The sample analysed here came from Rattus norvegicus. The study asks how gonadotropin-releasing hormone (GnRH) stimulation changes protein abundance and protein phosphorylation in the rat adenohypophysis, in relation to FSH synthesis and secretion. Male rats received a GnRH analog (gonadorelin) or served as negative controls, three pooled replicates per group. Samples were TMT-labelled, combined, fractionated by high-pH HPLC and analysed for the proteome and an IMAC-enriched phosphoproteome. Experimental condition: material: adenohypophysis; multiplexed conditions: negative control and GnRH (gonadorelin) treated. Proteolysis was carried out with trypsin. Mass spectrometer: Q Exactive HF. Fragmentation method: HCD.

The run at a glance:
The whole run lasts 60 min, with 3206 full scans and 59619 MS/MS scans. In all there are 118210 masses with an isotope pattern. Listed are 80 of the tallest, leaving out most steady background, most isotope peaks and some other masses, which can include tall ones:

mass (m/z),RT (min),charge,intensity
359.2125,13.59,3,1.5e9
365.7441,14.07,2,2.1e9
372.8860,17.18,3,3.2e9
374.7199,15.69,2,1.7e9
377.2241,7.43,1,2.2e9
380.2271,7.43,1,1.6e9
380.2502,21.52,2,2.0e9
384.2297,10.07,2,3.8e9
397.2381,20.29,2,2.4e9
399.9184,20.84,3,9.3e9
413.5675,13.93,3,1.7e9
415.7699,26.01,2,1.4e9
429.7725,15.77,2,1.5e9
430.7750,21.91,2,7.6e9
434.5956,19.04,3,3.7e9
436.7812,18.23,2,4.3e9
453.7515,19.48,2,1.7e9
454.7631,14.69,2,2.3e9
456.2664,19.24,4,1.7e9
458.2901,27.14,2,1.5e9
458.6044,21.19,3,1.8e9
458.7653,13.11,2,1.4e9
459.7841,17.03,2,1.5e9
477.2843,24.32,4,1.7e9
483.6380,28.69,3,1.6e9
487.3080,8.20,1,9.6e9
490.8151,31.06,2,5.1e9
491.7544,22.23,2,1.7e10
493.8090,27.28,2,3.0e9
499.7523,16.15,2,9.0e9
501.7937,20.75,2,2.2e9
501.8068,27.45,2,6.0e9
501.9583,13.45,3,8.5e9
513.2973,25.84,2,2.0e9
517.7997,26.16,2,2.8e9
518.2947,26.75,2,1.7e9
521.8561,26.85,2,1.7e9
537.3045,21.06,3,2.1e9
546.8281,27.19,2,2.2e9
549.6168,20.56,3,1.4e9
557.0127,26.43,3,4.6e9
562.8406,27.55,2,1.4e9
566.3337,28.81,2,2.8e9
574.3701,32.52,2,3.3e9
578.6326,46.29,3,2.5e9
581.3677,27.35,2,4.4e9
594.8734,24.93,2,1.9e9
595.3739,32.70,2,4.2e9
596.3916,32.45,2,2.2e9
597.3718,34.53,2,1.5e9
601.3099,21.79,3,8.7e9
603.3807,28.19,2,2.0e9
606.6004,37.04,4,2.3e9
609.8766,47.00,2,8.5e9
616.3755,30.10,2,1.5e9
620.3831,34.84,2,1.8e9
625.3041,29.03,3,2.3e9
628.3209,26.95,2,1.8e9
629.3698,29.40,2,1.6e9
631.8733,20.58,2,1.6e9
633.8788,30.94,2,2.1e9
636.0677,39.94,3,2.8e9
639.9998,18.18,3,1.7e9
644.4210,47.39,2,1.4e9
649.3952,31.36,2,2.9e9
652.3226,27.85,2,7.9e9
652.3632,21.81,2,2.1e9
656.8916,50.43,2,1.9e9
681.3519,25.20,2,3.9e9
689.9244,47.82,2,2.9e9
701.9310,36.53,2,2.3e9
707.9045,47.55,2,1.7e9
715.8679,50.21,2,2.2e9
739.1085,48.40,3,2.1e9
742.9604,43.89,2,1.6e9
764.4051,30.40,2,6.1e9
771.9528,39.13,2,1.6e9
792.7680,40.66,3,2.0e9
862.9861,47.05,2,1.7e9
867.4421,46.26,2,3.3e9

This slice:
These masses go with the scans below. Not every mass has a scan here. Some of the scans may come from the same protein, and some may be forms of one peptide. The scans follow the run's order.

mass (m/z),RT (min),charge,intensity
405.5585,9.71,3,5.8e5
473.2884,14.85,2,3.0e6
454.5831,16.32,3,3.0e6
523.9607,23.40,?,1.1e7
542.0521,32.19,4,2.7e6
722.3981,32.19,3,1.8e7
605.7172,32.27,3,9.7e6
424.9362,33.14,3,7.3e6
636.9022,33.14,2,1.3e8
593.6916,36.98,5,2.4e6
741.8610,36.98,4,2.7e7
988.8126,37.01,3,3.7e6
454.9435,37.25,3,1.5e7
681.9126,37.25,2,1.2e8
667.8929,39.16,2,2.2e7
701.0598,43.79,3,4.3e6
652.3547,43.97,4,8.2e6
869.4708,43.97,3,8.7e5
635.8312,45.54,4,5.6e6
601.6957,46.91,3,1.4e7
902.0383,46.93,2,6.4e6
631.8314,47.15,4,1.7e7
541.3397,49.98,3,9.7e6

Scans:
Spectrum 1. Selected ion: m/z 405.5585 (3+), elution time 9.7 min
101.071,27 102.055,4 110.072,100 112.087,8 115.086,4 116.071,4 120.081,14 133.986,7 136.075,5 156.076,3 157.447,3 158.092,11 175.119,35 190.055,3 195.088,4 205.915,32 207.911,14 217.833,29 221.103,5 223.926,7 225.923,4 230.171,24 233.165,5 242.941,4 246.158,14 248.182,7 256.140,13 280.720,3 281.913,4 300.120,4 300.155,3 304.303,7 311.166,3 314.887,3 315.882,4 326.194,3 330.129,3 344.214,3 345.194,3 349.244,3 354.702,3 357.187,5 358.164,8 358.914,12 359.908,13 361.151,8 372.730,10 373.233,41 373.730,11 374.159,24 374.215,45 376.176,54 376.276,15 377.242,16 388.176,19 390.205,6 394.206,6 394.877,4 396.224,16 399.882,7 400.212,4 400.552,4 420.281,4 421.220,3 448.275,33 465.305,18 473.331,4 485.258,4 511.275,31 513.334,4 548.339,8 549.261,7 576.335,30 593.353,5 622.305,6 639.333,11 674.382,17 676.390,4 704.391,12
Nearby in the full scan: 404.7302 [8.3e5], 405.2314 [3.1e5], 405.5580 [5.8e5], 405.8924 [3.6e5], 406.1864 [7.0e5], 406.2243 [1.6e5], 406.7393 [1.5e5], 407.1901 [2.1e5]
Best hit: (+229.16)-FAQQHQAR (confidence 0.99)
Matched peaks: 175.119 y1; 246.158 y2; 374.215 y3; 511.275 y4; 256.140 y4(2+); 639.333 y5; 377.242 b1; 448.275 b2; 576.335 b3; 704.391 b4; 485.258 b6(2+); 158.092 y1-NH3; 357.187 y3-NH3; 622.305 y5-NH3; 349.244 a1; 420.281 a2; 548.339 a3; 399.882 p-NH3(3+); 101.071 imm(Q); 110.072 imm(H); 112.087 imm(R-NH3); 120.081 imm(F); 230.171 cleaved tag

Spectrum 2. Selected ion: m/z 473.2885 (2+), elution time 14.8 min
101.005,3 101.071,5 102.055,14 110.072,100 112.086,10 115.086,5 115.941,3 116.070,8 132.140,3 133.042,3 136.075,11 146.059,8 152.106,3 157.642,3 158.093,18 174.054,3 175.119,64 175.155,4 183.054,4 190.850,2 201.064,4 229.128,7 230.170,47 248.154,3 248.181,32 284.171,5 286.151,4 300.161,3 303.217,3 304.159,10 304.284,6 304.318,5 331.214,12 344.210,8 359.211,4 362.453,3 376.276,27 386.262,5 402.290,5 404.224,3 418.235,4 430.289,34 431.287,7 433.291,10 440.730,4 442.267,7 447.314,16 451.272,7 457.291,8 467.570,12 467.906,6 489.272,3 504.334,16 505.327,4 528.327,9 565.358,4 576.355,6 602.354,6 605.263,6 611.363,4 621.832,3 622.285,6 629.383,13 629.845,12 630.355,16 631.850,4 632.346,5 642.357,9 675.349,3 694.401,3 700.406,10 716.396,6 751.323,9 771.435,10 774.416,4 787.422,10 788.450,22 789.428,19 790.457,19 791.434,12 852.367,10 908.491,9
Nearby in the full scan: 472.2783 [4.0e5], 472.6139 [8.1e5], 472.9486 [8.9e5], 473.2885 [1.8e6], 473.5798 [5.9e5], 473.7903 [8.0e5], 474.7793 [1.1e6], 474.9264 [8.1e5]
Best hit: (+229.16)-NLATAAR (confidence 0.98)
Matched peaks: 175.119 y1; 418.235 y4; 489.272 y5; 602.354 y6; 344.210 b1; 457.291 b2; 528.327 b3; 700.406 b5; 158.093 y1-NH3; 229.128 y2-NH3; 300.161 y3-NH3; 611.363 b4-H2O; 112.086 imm(R-NH3)

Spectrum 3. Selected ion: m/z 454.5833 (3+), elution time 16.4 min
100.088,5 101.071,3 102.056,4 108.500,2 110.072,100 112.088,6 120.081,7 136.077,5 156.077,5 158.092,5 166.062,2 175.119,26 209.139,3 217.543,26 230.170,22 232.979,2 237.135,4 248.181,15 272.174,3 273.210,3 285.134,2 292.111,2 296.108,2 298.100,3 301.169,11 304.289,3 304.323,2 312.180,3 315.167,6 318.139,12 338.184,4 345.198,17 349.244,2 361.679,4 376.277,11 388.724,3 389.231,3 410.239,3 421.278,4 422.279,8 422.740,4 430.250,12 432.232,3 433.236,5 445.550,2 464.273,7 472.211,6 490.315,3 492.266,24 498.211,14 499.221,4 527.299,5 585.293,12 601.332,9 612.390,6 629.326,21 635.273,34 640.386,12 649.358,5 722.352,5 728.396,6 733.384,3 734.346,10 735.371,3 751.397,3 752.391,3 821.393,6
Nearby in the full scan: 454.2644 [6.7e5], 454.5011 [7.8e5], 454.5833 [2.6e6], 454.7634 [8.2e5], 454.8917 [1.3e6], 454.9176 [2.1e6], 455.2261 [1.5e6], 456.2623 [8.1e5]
Best hit: (+229.16)-AEPLHLC(+57.02)HR (confidence 0.99)
Matched peaks: 175.119 y1; 312.180 y2; 472.211 y3; 585.293 y4; 722.352 y5; 361.679 y5(2+); 430.250 b2; 527.299 b3; 640.386 b4; 389.231 b5(2+); 158.092 y1-NH3; 273.210 a1; 612.390 a4; 102.056 imm(E); 110.072 imm(H); 112.088 imm(R-NH3); 230.170 cleaved tag
Probably co-isolated: (+229.16)-DFHVHC(+57.02)YR (3+), giving 338.184 y2; 492.266 b2; 498.211 y3; 629.326 b3; 635.273 y4; 728.396 b4; 734.346 y5

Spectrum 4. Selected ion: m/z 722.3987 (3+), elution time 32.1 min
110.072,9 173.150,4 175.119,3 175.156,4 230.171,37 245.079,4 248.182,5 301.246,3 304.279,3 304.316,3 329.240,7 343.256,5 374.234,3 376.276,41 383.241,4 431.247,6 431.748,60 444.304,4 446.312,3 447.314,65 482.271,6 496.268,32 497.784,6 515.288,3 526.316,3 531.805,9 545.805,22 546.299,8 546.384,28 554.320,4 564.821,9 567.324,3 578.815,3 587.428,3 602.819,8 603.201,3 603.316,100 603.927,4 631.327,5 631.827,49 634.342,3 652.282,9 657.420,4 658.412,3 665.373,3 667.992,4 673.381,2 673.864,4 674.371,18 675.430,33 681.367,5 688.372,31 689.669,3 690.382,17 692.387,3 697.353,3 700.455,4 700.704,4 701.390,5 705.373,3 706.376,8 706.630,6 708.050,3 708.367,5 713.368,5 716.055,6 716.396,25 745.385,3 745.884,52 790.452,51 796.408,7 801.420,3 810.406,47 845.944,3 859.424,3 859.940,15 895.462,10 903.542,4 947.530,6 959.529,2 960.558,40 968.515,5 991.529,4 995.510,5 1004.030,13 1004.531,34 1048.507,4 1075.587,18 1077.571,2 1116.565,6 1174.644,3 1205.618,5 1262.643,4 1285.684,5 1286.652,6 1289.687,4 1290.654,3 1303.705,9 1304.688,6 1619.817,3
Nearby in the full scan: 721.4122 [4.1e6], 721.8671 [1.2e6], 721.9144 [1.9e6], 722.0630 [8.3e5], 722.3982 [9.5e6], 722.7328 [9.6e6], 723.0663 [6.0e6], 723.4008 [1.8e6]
Best hit: (+229.16)-K(+229.16)C(+57.02)DEVDGIDEVAK(+229.16) (confidence 0.99)
Matched peaks: 376.276 y1; 447.314 y2; 546.384 y3; 675.430 y4; 790.452 y5; 903.542 y6; 960.558 y7; 1075.587 y8; 1174.644 y9; 1303.705 y10; 587.428 b1; 374.234 b2(2+); 431.748 b3(2+); 991.529 b4; 496.268 b4(2+); 545.805 b5(2+); 1205.618 b6; 603.316 b6(2+); 1262.643 b7; 631.827 b7(2+); 688.372 b8(2+); 745.884 b9(2+); 1619.817 b10; 810.406 b10(2+); 859.940 b11(2+); 895.462 b12(2+); 657.420 y4-H2O; 1285.684 y10-H2O; 716.396 p-H2O(3+); 245.079 internal DE; 230.171 cleaved tag

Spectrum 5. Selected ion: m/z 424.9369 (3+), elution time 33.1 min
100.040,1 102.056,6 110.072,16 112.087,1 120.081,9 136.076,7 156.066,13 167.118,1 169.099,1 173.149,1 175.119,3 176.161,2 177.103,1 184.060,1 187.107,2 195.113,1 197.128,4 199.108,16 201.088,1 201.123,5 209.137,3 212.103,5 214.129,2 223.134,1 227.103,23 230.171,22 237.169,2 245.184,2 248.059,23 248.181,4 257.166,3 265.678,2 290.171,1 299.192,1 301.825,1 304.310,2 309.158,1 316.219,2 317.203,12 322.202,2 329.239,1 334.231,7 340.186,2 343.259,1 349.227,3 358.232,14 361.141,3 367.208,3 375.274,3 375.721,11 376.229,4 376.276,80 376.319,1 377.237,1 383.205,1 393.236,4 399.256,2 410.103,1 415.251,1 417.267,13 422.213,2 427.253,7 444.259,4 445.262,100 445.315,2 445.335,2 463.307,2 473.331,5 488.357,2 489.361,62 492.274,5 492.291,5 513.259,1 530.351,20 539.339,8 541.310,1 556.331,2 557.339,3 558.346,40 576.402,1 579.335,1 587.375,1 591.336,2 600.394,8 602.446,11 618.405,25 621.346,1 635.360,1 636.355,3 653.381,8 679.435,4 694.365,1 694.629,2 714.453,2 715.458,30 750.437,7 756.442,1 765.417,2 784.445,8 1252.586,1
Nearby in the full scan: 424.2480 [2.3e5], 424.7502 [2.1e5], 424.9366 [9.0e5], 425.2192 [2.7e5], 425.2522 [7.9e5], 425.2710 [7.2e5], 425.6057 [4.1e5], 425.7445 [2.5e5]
Best hit: (+229.16)-SQIPEIK(+229.16) (confidence 0.99)
Matched peaks: 376.276 y1; 489.361 y2; 245.184 y2(2+); 618.405 y3; 715.458 y4; 358.232 y4(2+); 317.203 b1; 445.262 b2; 558.346 b3; 784.445 b5; 600.394 y3-H2O; 349.227 y4-H2O(2+); 427.253 b2-H2O; 417.267 a2; 530.351 a3; 199.108 internal PE-CO; 227.103 internal PE; 340.186 internal IPE; 102.056 imm(E); 230.171 cleaved tag

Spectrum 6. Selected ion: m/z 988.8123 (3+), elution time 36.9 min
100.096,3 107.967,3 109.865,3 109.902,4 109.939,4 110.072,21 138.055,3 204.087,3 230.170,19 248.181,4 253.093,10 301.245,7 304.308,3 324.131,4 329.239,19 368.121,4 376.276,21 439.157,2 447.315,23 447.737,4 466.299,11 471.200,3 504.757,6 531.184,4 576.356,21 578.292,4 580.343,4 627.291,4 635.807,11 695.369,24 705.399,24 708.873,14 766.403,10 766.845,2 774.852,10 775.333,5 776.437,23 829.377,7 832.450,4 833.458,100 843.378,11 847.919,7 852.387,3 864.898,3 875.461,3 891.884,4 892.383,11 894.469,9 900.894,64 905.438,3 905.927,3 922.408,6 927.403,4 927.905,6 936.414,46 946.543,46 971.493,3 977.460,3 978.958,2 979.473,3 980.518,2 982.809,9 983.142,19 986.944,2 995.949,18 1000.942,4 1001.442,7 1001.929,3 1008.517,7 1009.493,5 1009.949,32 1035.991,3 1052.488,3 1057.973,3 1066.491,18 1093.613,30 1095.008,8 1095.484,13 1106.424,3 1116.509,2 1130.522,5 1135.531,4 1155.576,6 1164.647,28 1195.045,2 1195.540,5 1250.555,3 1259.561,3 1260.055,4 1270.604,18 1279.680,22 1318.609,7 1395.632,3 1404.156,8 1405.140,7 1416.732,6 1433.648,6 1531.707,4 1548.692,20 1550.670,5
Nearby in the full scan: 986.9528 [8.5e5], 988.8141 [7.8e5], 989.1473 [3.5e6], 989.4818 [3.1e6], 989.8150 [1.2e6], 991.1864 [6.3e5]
Best hit: (+229.16)-VHNDAQNFDYDHDAFLGAEEAK(+229.16) (confidence 0.99)
Matched peaks: 376.276 y1; 447.315 y2; 576.356 y3; 705.399 y4; 776.437 y5; 833.458 y6; 946.543 y7; 1093.613 y8; 1164.647 y9; 1279.680 y10; 1416.732 y11; 708.873 y11(2+); 847.919 y13(2+); 905.438 y14(2+); 978.958 y15(2+); 1035.991 y16(2+); 1135.531 y18(2+); 1318.609 y21(2+); 329.239 b1; 466.299 b2; 580.343 b3; 695.369 b4; 766.403 b5; 894.469 b6; 447.737 b6(2+); 1008.517 b7; 504.757 b7(2+); 1155.576 b8; 578.292 b8(2+); 1270.604 b9; 635.807 b9(2+); 1548.692 b11; 774.852 b11(2+); 843.378 b12(2+); 900.894 b13(2+); 936.414 b14(2+); 1009.949 b15(2+); 1066.491 b16(2+); 1095.008 b17(2+); 1130.522 b18(2+); 1195.045 b19(2+); 1259.561 b20(2+); 627.291 b9-NH3(2+); 891.884 b13-H2O(2+); 892.383 b13-NH3(2+); 927.403 b14-H2O(2+); 927.905 b14-NH3(2+); 1000.942 b15-H2O(2+); 1001.442 b15-NH3(2+); 1057.973 b16-NH3(2+); 1250.555 b20-H2O(2+); 301.245 a1; 980.518 a7; 982.809 p-H2O(3+); 983.142 p-NH3(3+); 253.093 internal DH; 324.131 internal HDA; 368.121 internal DHD; 439.157 internal DHDA; 471.200 internal HDAF; 531.184 internal DYDH; 110.072 imm(H); 230.170 cleaved tag; 1195.540 b19(2+) 13C; 1260.055 b20(2+) 13C

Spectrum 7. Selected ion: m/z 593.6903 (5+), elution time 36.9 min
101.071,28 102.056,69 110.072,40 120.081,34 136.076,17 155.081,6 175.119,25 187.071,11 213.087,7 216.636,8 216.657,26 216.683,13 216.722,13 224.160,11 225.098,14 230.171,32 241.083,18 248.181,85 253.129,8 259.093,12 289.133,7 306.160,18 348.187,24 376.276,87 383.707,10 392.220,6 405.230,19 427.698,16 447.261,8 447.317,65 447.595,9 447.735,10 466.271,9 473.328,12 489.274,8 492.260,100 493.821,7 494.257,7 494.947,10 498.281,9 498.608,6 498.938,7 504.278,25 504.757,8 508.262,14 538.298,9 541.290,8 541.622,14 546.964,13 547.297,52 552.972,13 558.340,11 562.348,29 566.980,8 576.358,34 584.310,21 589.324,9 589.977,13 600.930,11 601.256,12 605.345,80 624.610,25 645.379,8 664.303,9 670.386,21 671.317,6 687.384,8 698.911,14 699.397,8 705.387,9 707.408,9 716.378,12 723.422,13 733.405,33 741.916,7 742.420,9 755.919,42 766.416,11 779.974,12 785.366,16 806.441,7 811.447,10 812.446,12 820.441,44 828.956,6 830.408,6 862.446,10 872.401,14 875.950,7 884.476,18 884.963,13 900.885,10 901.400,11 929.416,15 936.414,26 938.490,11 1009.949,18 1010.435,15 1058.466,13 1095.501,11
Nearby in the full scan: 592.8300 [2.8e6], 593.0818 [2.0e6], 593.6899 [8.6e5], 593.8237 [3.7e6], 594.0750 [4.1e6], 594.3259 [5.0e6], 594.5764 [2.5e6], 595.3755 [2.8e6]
The same neutral mass as scan 6, at another charge and at about the same time. Recurring here: that scan's b6(2+), b7(2+), b13(2+), b14(2+), b15(2+), y1, y2 and y3.
Best hit: (+229.16)-VHNDAQNFDYDHDAFLGAEEAK(+229.16) (confidence 0.99)
Matched peaks: 376.276 y1; 447.317 y2; 224.160 y2(2+); 576.358 y3; 348.187 b4(2+); 383.707 b5(2+); 447.735 b6(2+); 504.757 b7(2+); 900.885 b13(2+); 600.930 b13(3+); 936.414 b14(2+); 624.610 b14(3+); 1009.949 b15(2+); 558.340 y3-H2O; 687.384 y4-H2O; 538.298 y8-H2O(2+); 101.071 imm(Q); 102.056 imm(E); 110.072 imm(H); 120.081 imm(F); 136.076 imm(Y); 230.171 cleaved tag

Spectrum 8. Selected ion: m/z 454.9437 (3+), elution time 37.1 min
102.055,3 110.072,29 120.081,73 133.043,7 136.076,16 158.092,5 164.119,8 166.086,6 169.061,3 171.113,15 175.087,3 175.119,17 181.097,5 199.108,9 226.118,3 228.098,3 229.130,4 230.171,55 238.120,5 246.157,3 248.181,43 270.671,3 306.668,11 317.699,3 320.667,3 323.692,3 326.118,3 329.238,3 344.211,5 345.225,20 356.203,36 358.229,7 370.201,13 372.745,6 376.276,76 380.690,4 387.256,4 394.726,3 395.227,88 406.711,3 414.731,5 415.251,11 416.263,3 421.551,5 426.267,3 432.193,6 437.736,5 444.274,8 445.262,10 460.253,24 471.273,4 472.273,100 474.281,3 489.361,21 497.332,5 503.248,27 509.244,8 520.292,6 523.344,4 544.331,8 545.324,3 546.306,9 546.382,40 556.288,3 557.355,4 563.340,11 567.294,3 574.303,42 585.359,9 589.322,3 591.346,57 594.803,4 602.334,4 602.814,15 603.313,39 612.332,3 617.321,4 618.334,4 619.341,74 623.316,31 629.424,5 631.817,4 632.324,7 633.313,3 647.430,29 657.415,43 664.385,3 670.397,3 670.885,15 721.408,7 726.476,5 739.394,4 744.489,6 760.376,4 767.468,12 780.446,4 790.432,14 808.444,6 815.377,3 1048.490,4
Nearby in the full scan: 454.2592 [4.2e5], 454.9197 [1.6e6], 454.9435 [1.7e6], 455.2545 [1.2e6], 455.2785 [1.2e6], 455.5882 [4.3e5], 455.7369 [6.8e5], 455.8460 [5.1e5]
Best hit: (+229.16)-GGAGFPTGLK(+229.16) (confidence 0.99)
Matched peaks: 376.276 y1; 489.361 y2; 546.382 y3; 647.430 y4; 744.489 y5; 372.745 y5(2+); 344.211 b2; 415.251 b3; 472.273 b4; 619.341 b5; 629.424 y4-H2O; 726.476 y5-H2O; 387.256 a3; 444.274 a4; 591.346 a5; 120.081 imm(F); 230.171 cleaved tag

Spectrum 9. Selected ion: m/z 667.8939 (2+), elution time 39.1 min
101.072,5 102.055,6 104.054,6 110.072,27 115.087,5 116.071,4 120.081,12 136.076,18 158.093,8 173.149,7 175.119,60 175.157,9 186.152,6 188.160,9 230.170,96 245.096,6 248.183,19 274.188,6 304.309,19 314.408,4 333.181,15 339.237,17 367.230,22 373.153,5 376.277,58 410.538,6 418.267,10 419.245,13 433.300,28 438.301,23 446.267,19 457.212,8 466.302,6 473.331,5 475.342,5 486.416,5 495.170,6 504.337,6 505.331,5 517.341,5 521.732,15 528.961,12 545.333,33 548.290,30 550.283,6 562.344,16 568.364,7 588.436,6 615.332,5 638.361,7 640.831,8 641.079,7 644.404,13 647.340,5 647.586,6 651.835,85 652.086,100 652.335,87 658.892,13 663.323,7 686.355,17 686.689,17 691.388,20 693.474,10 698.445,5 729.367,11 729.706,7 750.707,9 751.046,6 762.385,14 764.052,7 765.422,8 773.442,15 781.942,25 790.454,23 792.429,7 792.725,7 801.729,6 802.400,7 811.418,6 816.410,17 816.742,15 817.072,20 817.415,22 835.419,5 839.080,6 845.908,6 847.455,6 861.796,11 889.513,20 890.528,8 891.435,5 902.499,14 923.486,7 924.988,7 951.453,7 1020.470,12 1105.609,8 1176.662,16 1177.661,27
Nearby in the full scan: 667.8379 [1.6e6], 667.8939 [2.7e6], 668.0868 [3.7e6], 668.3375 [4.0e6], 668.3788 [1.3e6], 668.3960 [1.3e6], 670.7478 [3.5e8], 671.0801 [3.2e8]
Best hit: (+229.16)-CIVVEEGK(+229.16) (confidence 0.99)
Matched peaks: 376.277 y1; 433.300 y2; 562.344 y3; 691.388 y4; 790.454 y5; 889.513 y6; 333.181 b1; 446.267 b2; 545.333 b3; 644.404 b4; 773.442 b5; 902.499 b6; 418.267 a2; 517.341 a3; 658.892 p-H2O(2+); 102.055 imm(E); 230.170 cleaved tag

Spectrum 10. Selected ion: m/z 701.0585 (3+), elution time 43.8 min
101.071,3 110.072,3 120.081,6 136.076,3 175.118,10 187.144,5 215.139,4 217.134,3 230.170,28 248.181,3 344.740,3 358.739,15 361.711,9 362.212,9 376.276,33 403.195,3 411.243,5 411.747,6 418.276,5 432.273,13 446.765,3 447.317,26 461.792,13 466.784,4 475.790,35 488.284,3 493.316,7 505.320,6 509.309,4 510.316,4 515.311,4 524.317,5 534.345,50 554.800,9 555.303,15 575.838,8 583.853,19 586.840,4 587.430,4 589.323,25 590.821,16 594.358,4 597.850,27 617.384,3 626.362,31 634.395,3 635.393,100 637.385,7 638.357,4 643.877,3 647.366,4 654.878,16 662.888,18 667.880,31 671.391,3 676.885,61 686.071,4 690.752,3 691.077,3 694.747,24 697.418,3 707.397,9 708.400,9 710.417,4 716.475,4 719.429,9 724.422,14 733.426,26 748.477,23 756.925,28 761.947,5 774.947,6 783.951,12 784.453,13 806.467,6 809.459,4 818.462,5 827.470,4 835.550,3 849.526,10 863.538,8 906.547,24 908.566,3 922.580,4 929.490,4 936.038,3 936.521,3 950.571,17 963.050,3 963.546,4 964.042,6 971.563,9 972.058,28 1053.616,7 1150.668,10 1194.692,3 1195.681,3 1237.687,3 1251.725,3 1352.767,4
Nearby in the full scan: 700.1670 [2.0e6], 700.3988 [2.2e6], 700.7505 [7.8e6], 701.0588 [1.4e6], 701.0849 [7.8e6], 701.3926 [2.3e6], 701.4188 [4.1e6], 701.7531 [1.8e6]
Best hit: (+229.16)-MLDPEK(+229.16)PQLGMIDR (confidence 0.90)
Matched peaks: 175.118 y1; 929.490 y8; 643.877 y9(2+); 708.400 y10(2+); 756.925 y11(2+); 589.323 b3; 586.840 b6(2+); 784.453 b10(2+); 1251.725 b7-H2O; 626.362 b7-H2O(2+); 101.071 imm(Q); 230.170 cleaved tag

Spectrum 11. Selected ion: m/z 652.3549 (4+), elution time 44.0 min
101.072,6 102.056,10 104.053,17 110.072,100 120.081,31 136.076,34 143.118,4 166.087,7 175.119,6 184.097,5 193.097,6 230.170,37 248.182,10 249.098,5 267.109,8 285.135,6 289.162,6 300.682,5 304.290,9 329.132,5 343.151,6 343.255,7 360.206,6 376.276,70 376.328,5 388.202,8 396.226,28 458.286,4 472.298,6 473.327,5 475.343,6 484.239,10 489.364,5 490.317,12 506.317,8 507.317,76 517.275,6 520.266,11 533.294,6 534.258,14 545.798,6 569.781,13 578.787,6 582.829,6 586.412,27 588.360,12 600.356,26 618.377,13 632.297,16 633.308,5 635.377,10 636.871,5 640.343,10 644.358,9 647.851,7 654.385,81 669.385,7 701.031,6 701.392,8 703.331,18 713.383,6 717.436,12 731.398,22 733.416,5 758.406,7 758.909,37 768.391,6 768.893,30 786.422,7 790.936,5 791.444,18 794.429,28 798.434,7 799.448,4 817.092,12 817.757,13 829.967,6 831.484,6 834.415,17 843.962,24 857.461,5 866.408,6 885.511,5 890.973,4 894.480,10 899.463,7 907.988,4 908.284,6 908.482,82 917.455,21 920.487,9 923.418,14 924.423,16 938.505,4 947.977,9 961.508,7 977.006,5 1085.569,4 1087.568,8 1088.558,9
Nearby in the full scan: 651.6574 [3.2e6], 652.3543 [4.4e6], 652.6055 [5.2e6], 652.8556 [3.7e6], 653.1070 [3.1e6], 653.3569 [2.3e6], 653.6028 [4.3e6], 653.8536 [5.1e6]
Best hit: (+229.16)-LEQMPSK(+229.16)EDAVEHFMK(+229.16) (confidence 0.99)
Matched peaks: 376.276 y1; 507.317 y2; 654.385 y3; 791.444 y4; 396.226 y4(2+); 920.487 y5; 545.798 y7(2+); 938.505 y12(2+); 343.255 b1; 472.298 b2; 600.356 b3; 731.398 b4; 636.871 b7(2+); 701.392 b8(2+); 758.909 b9(2+); 794.429 b10(2+); 843.962 b11(2+); 908.482 b12(2+); 977.006 b13(2+); 713.383 b4-H2O; 647.851 p-H2O(4+); 249.098 internal EH-H2O; 267.109 internal EH; 285.135 internal HF; 786.422 internal PSK(+229.16)ED; 857.461 internal PSK(+229.16)EDA; 101.072 imm(Q); 102.056 imm(E); 104.053 imm(M); 110.072 imm(H); 120.081 imm(F); 230.170 cleaved tag

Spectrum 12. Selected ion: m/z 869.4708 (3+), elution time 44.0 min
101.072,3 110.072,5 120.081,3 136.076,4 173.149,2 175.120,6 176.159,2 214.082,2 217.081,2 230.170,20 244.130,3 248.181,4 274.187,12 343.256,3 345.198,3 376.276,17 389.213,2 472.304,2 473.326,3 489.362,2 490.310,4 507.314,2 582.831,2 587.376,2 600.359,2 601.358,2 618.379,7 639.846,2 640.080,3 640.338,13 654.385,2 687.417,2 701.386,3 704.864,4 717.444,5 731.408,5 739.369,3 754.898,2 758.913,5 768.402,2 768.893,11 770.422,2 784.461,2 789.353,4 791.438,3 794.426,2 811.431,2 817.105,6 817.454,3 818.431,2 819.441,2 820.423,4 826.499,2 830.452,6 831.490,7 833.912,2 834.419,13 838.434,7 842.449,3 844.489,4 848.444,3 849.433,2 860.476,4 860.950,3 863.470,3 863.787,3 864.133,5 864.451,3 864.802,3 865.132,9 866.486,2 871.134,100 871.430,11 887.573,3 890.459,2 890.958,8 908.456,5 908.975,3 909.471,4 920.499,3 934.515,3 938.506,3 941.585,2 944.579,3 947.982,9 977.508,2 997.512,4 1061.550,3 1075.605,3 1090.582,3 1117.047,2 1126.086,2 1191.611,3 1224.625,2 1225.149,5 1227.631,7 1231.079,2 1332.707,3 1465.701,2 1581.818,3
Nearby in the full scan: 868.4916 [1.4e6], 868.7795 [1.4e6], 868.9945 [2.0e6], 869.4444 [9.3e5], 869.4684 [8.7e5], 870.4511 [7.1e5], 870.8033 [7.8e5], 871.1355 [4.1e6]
The same neutral mass as scan 11, in a different charge state and at about the same time. The peaks in common include scan 11's b9(2+), b10(2+), y1, y2, y3, y4, y5 and y12(2+).
Best hit: (+229.16)-LEQMPSK(+229.16)EDAVEHFMK(+229.16) (confidence 0.90)
Matched peaks: 376.276 y1; 507.314 y2; 654.385 y3; 791.438 y4; 920.499 y5; 1090.582 y7; 938.506 y12(2+); 343.256 b1; 472.304 b2; 600.359 b3; 731.408 b4; 701.386 b8(2+); 758.913 b9(2+); 794.426 b10(2+); 811.431 b5-NH3; 863.470 p-H2O(3+); 863.787 p-NH3(3+); 101.072 imm(Q); 110.072 imm(H); 120.081 imm(F); 230.170 cleaved tag

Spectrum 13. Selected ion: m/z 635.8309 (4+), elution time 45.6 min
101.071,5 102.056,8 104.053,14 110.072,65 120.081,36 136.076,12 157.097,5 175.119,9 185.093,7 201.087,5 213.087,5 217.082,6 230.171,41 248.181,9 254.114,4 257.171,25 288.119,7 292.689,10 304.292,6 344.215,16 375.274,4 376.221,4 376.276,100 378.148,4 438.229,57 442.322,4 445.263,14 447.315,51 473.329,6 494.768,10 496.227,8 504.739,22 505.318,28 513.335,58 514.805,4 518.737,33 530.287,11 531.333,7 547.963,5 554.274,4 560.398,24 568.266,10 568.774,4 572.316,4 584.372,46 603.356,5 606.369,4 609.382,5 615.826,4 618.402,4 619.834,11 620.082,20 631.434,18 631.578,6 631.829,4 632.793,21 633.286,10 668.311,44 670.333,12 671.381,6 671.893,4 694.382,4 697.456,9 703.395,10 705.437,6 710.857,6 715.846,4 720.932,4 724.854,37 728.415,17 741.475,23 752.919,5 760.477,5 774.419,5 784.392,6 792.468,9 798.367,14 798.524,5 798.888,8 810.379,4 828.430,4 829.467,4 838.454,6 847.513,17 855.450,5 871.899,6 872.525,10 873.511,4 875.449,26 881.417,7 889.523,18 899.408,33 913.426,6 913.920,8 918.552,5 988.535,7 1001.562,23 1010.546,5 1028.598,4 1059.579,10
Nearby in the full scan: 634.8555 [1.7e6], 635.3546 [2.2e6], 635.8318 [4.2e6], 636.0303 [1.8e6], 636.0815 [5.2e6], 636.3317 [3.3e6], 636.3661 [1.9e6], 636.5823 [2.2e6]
Best hit: (+229.16)-NPNDNDHVEAIFM(+15.99)TLAHK(+229.16) (confidence 0.99)
Matched peaks: 376.276 y1; 513.335 y2; 257.171 y2(2+); 584.372 y3; 292.689 y3(2+); 697.456 y4; 603.356 y8(2+); 703.395 y10(2+); 752.919 y11(2+); 547.963 y12(3+); 344.215 b1; 670.333 b4; 784.392 b5; 899.408 b6; 518.737 b7(2+); 568.266 b8(2+); 632.793 b9(2+); 668.311 b10(2+); 724.854 b11(2+); 871.899 b13(2+); 694.382 y10-H2O(2+); 715.846 b11-H2O(2+); 913.426 b14-H2O(2+); 913.920 b14-NH3(2+); 619.834 p-CH4SO(4+); 631.578 p-NH3(4+); 201.087 internal EA; 102.056 imm(E); 104.053 imm(M); 110.072 imm(H); 120.081 imm(F); 230.171 cleaved tag; 620.082 p-CH4SO(4+) 13C; 631.829 p-NH3(4+) 13C

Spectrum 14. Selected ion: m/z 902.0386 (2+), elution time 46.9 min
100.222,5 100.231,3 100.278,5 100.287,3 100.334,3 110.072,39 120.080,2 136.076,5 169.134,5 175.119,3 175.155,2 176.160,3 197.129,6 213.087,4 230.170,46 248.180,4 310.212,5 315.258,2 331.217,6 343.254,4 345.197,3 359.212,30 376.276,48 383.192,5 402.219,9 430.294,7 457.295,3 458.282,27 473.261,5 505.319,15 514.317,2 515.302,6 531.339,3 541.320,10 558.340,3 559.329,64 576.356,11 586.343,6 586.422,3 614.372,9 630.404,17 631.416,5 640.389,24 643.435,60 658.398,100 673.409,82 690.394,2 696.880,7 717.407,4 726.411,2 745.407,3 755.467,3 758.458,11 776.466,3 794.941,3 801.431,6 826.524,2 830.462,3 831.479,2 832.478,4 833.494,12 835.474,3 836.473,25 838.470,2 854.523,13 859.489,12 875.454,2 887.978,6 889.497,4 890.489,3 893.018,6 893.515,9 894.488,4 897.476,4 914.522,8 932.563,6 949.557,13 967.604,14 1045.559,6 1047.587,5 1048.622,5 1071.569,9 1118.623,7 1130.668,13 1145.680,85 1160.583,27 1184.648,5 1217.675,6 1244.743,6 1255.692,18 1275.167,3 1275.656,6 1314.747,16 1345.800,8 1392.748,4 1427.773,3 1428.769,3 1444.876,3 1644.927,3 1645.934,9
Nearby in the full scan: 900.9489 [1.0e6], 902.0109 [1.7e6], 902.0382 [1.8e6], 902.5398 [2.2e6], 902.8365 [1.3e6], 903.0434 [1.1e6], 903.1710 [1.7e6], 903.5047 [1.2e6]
Best hit: (+229.16)-EVTVPVLYPAEK(+229.16) (confidence 0.99)
Matched peaks: 376.276 y1; 505.319 y2; 576.356 y3; 673.409 y4; 836.473 y5; 949.557 y6; 1048.622 y7; 1145.680 y8; 1244.743 y9; 1345.800 y10; 1444.876 y11; 359.212 b1; 458.282 b2; 559.329 b3; 658.398 b4; 854.523 b6; 967.604 b7; 1130.668 b8; 541.320 b3-H2O; 640.389 b4-H2O; 331.217 a1; 531.339 a3; 630.404 a4; 826.524 a6; 169.134 internal VP-CO; 197.129 internal VP; 310.212 internal PVL; 136.076 imm(Y); 230.170 cleaved tag

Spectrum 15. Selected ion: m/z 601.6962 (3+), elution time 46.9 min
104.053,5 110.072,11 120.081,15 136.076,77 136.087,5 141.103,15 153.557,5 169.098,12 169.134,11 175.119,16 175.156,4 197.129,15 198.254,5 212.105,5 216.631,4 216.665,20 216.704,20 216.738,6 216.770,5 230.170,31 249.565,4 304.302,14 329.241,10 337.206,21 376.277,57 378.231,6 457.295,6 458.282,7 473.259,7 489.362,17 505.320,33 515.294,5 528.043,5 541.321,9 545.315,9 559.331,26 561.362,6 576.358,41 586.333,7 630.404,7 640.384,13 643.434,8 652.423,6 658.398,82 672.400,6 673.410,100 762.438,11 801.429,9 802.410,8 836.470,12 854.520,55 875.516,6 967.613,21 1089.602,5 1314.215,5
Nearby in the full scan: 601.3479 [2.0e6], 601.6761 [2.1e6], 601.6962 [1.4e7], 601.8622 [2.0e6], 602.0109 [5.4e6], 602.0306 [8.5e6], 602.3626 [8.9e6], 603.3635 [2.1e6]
Same neutral mass as scan 14, at another charge and at about the same time. Recurring here: scan 14's b4, b6, b7, y1, y2, y3, y4 and y5.
Best hit: (+229.16)-EVTVPVLYPAEK(+229.16) (confidence 0.99)
Matched peaks: 376.277 y1; 505.320 y2; 576.358 y3; 673.410 y4; 337.206 y4(2+); 836.470 y5; 458.282 b2; 559.331 b3; 658.398 b4; 854.520 b6; 967.613 b7; 541.321 b3-H2O; 640.384 b4-H2O; 630.404 a4; 141.103 internal PA-CO; 169.098 internal PA; 169.134 internal VP-CO; 197.129 internal VP; 136.076 imm(Y); 230.170 cleaved tag

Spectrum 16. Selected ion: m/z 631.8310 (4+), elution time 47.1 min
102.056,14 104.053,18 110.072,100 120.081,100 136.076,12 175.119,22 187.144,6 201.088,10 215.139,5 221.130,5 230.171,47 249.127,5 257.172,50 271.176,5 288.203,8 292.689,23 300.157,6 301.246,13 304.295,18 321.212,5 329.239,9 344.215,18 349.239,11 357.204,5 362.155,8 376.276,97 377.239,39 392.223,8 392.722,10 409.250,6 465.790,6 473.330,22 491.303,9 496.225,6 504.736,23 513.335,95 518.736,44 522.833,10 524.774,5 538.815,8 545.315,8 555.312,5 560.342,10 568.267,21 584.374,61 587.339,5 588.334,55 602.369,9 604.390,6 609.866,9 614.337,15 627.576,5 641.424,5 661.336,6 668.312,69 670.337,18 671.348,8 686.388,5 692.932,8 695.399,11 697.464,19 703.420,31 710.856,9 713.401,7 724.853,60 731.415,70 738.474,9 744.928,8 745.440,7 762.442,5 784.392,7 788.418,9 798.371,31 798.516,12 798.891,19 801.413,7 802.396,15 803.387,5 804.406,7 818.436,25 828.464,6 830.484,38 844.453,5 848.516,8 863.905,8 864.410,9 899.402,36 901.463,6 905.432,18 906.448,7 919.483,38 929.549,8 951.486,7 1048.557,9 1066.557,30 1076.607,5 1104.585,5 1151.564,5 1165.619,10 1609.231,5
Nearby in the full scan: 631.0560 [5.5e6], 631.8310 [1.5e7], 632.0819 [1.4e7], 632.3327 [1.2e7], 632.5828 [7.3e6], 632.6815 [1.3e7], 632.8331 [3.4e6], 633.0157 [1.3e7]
Relative to scan 13, the neutral mass is about 16.00 Da lighter. Shared peaks include that scan's b10(2+), b11(2+), y1, y2, y2(2+), y3, y3(2+) and y4. Moved by the same mass, divided by the ion's charge: scan 13's b13(2+) to 863.905, y10(2+) to 695.399, y11(2+) to 744.928.
Best hit: (+229.16)-NPNDNDHVEAIFMTLAHK(+229.16) (confidence 0.99)
Matched peaks: 376.276 y1; 513.335 y2; 257.172 y2(2+); 584.374 y3; 292.689 y3(2+); 697.464 y4; 798.516 y5; 929.549 y6; 1076.607 y7; 538.815 y7(2+); 695.399 y10(2+); 744.928 y11(2+); 344.215 b1; 555.312 b3; 670.337 b4; 784.392 b5; 899.402 b6; 518.736 b7(2+); 568.267 b8(2+); 668.312 b10(2+); 724.853 b11(2+); 863.905 b13(2+); 686.388 y10-H2O(2+); 919.483 y14-NH3(2+); 905.432 b14-H2O(2+); 627.576 p-NH3(4+); 187.144 internal TL-CO; 201.088 internal EA; 215.139 internal TL; 300.157 internal VEA; 102.056 imm(E); 104.053 imm(M); 110.072 imm(H); 120.081 imm(F); 230.171 cleaved tag; 864.410 b13(2+) 13C

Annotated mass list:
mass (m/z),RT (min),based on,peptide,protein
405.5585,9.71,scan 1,(+229.16)-FAQQHQAR,Ndufv1
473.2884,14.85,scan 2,(+229.16)-NLATAAR,Vbp1
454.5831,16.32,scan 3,(+229.16)-AEPLHLC(+57.02)HR,Rpusd4
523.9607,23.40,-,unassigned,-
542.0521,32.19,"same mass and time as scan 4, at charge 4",(+229.16)-K(+229.16)C(+57.02)DEVDGIDEVAK(+229.16),Parp1
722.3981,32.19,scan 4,(+229.16)-K(+229.16)C(+57.02)DEVDGIDEVAK(+229.16),Parp1
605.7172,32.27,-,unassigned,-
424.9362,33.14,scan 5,(+229.16)-SQIPEIK(+229.16),Vbp1
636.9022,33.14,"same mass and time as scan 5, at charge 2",(+229.16)-SQIPEIK(+229.16),Vbp1
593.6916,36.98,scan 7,(+229.16)-VHNDAQNFDYDHDAFLGAEEAK(+229.16),Calu
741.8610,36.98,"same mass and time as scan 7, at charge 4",(+229.16)-VHNDAQNFDYDHDAFLGAEEAK(+229.16),Calu
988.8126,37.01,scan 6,(+229.16)-VHNDAQNFDYDHDAFLGAEEAK(+229.16),Calu
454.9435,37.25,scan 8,(+229.16)-GGAGFPTGLK(+229.16),Ndufv1
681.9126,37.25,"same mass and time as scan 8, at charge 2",(+229.16)-GGAGFPTGLK(+229.16),Ndufv1
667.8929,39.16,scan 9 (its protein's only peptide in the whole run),(+229.16)-CIVVEEGK(+229.16),Dstn (rests on one peptide)
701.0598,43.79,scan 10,(+229.16)-MLDPEK(+229.16)PQLGMIDR,Parp1
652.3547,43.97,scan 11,(+229.16)-LEQMPSK(+229.16)EDAVEHFMK(+229.16),Parp1
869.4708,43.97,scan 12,(+229.16)-LEQMPSK(+229.16)EDAVEHFMK(+229.16),Parp1
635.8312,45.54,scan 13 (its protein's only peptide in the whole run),(+229.16)-NPNDNDHVEAIFM(+15.99)TLAHK(+229.16),Rab33b (rests on one peptide)
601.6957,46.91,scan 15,(+229.16)-EVTVPVLYPAEK(+229.16),Mcam
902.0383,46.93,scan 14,(+229.16)-EVTVPVLYPAEK(+229.16),Mcam
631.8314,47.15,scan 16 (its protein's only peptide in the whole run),(+229.16)-NPNDNDHVEAIFMTLAHK(+229.16),Rab33b (rests on one peptide)
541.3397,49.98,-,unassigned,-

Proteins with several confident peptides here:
- Scans 1 and 8: 2 peptides of NADH dehydrogenase [ubiquinone] flavoprotein 1, mitochondrial (Ndufv1, A0A8I6ALF5). These scans cover residues 89-98 and 453-460 of its 464 residues.
- Scans 2 and 5: 2 peptides of Prefoldin subunit 3 (Vbp1, A6KU95). These scans cover residues 73-79 and 144-150 of its 172 residues.
- Scans 4, 10, 11 and 12: 3 peptides of Poly [ADP-ribose] polymerase 1 (Parp1, P27008). These scans cover residues 143-156, 209-221 and 601-616 of its 1014 residues.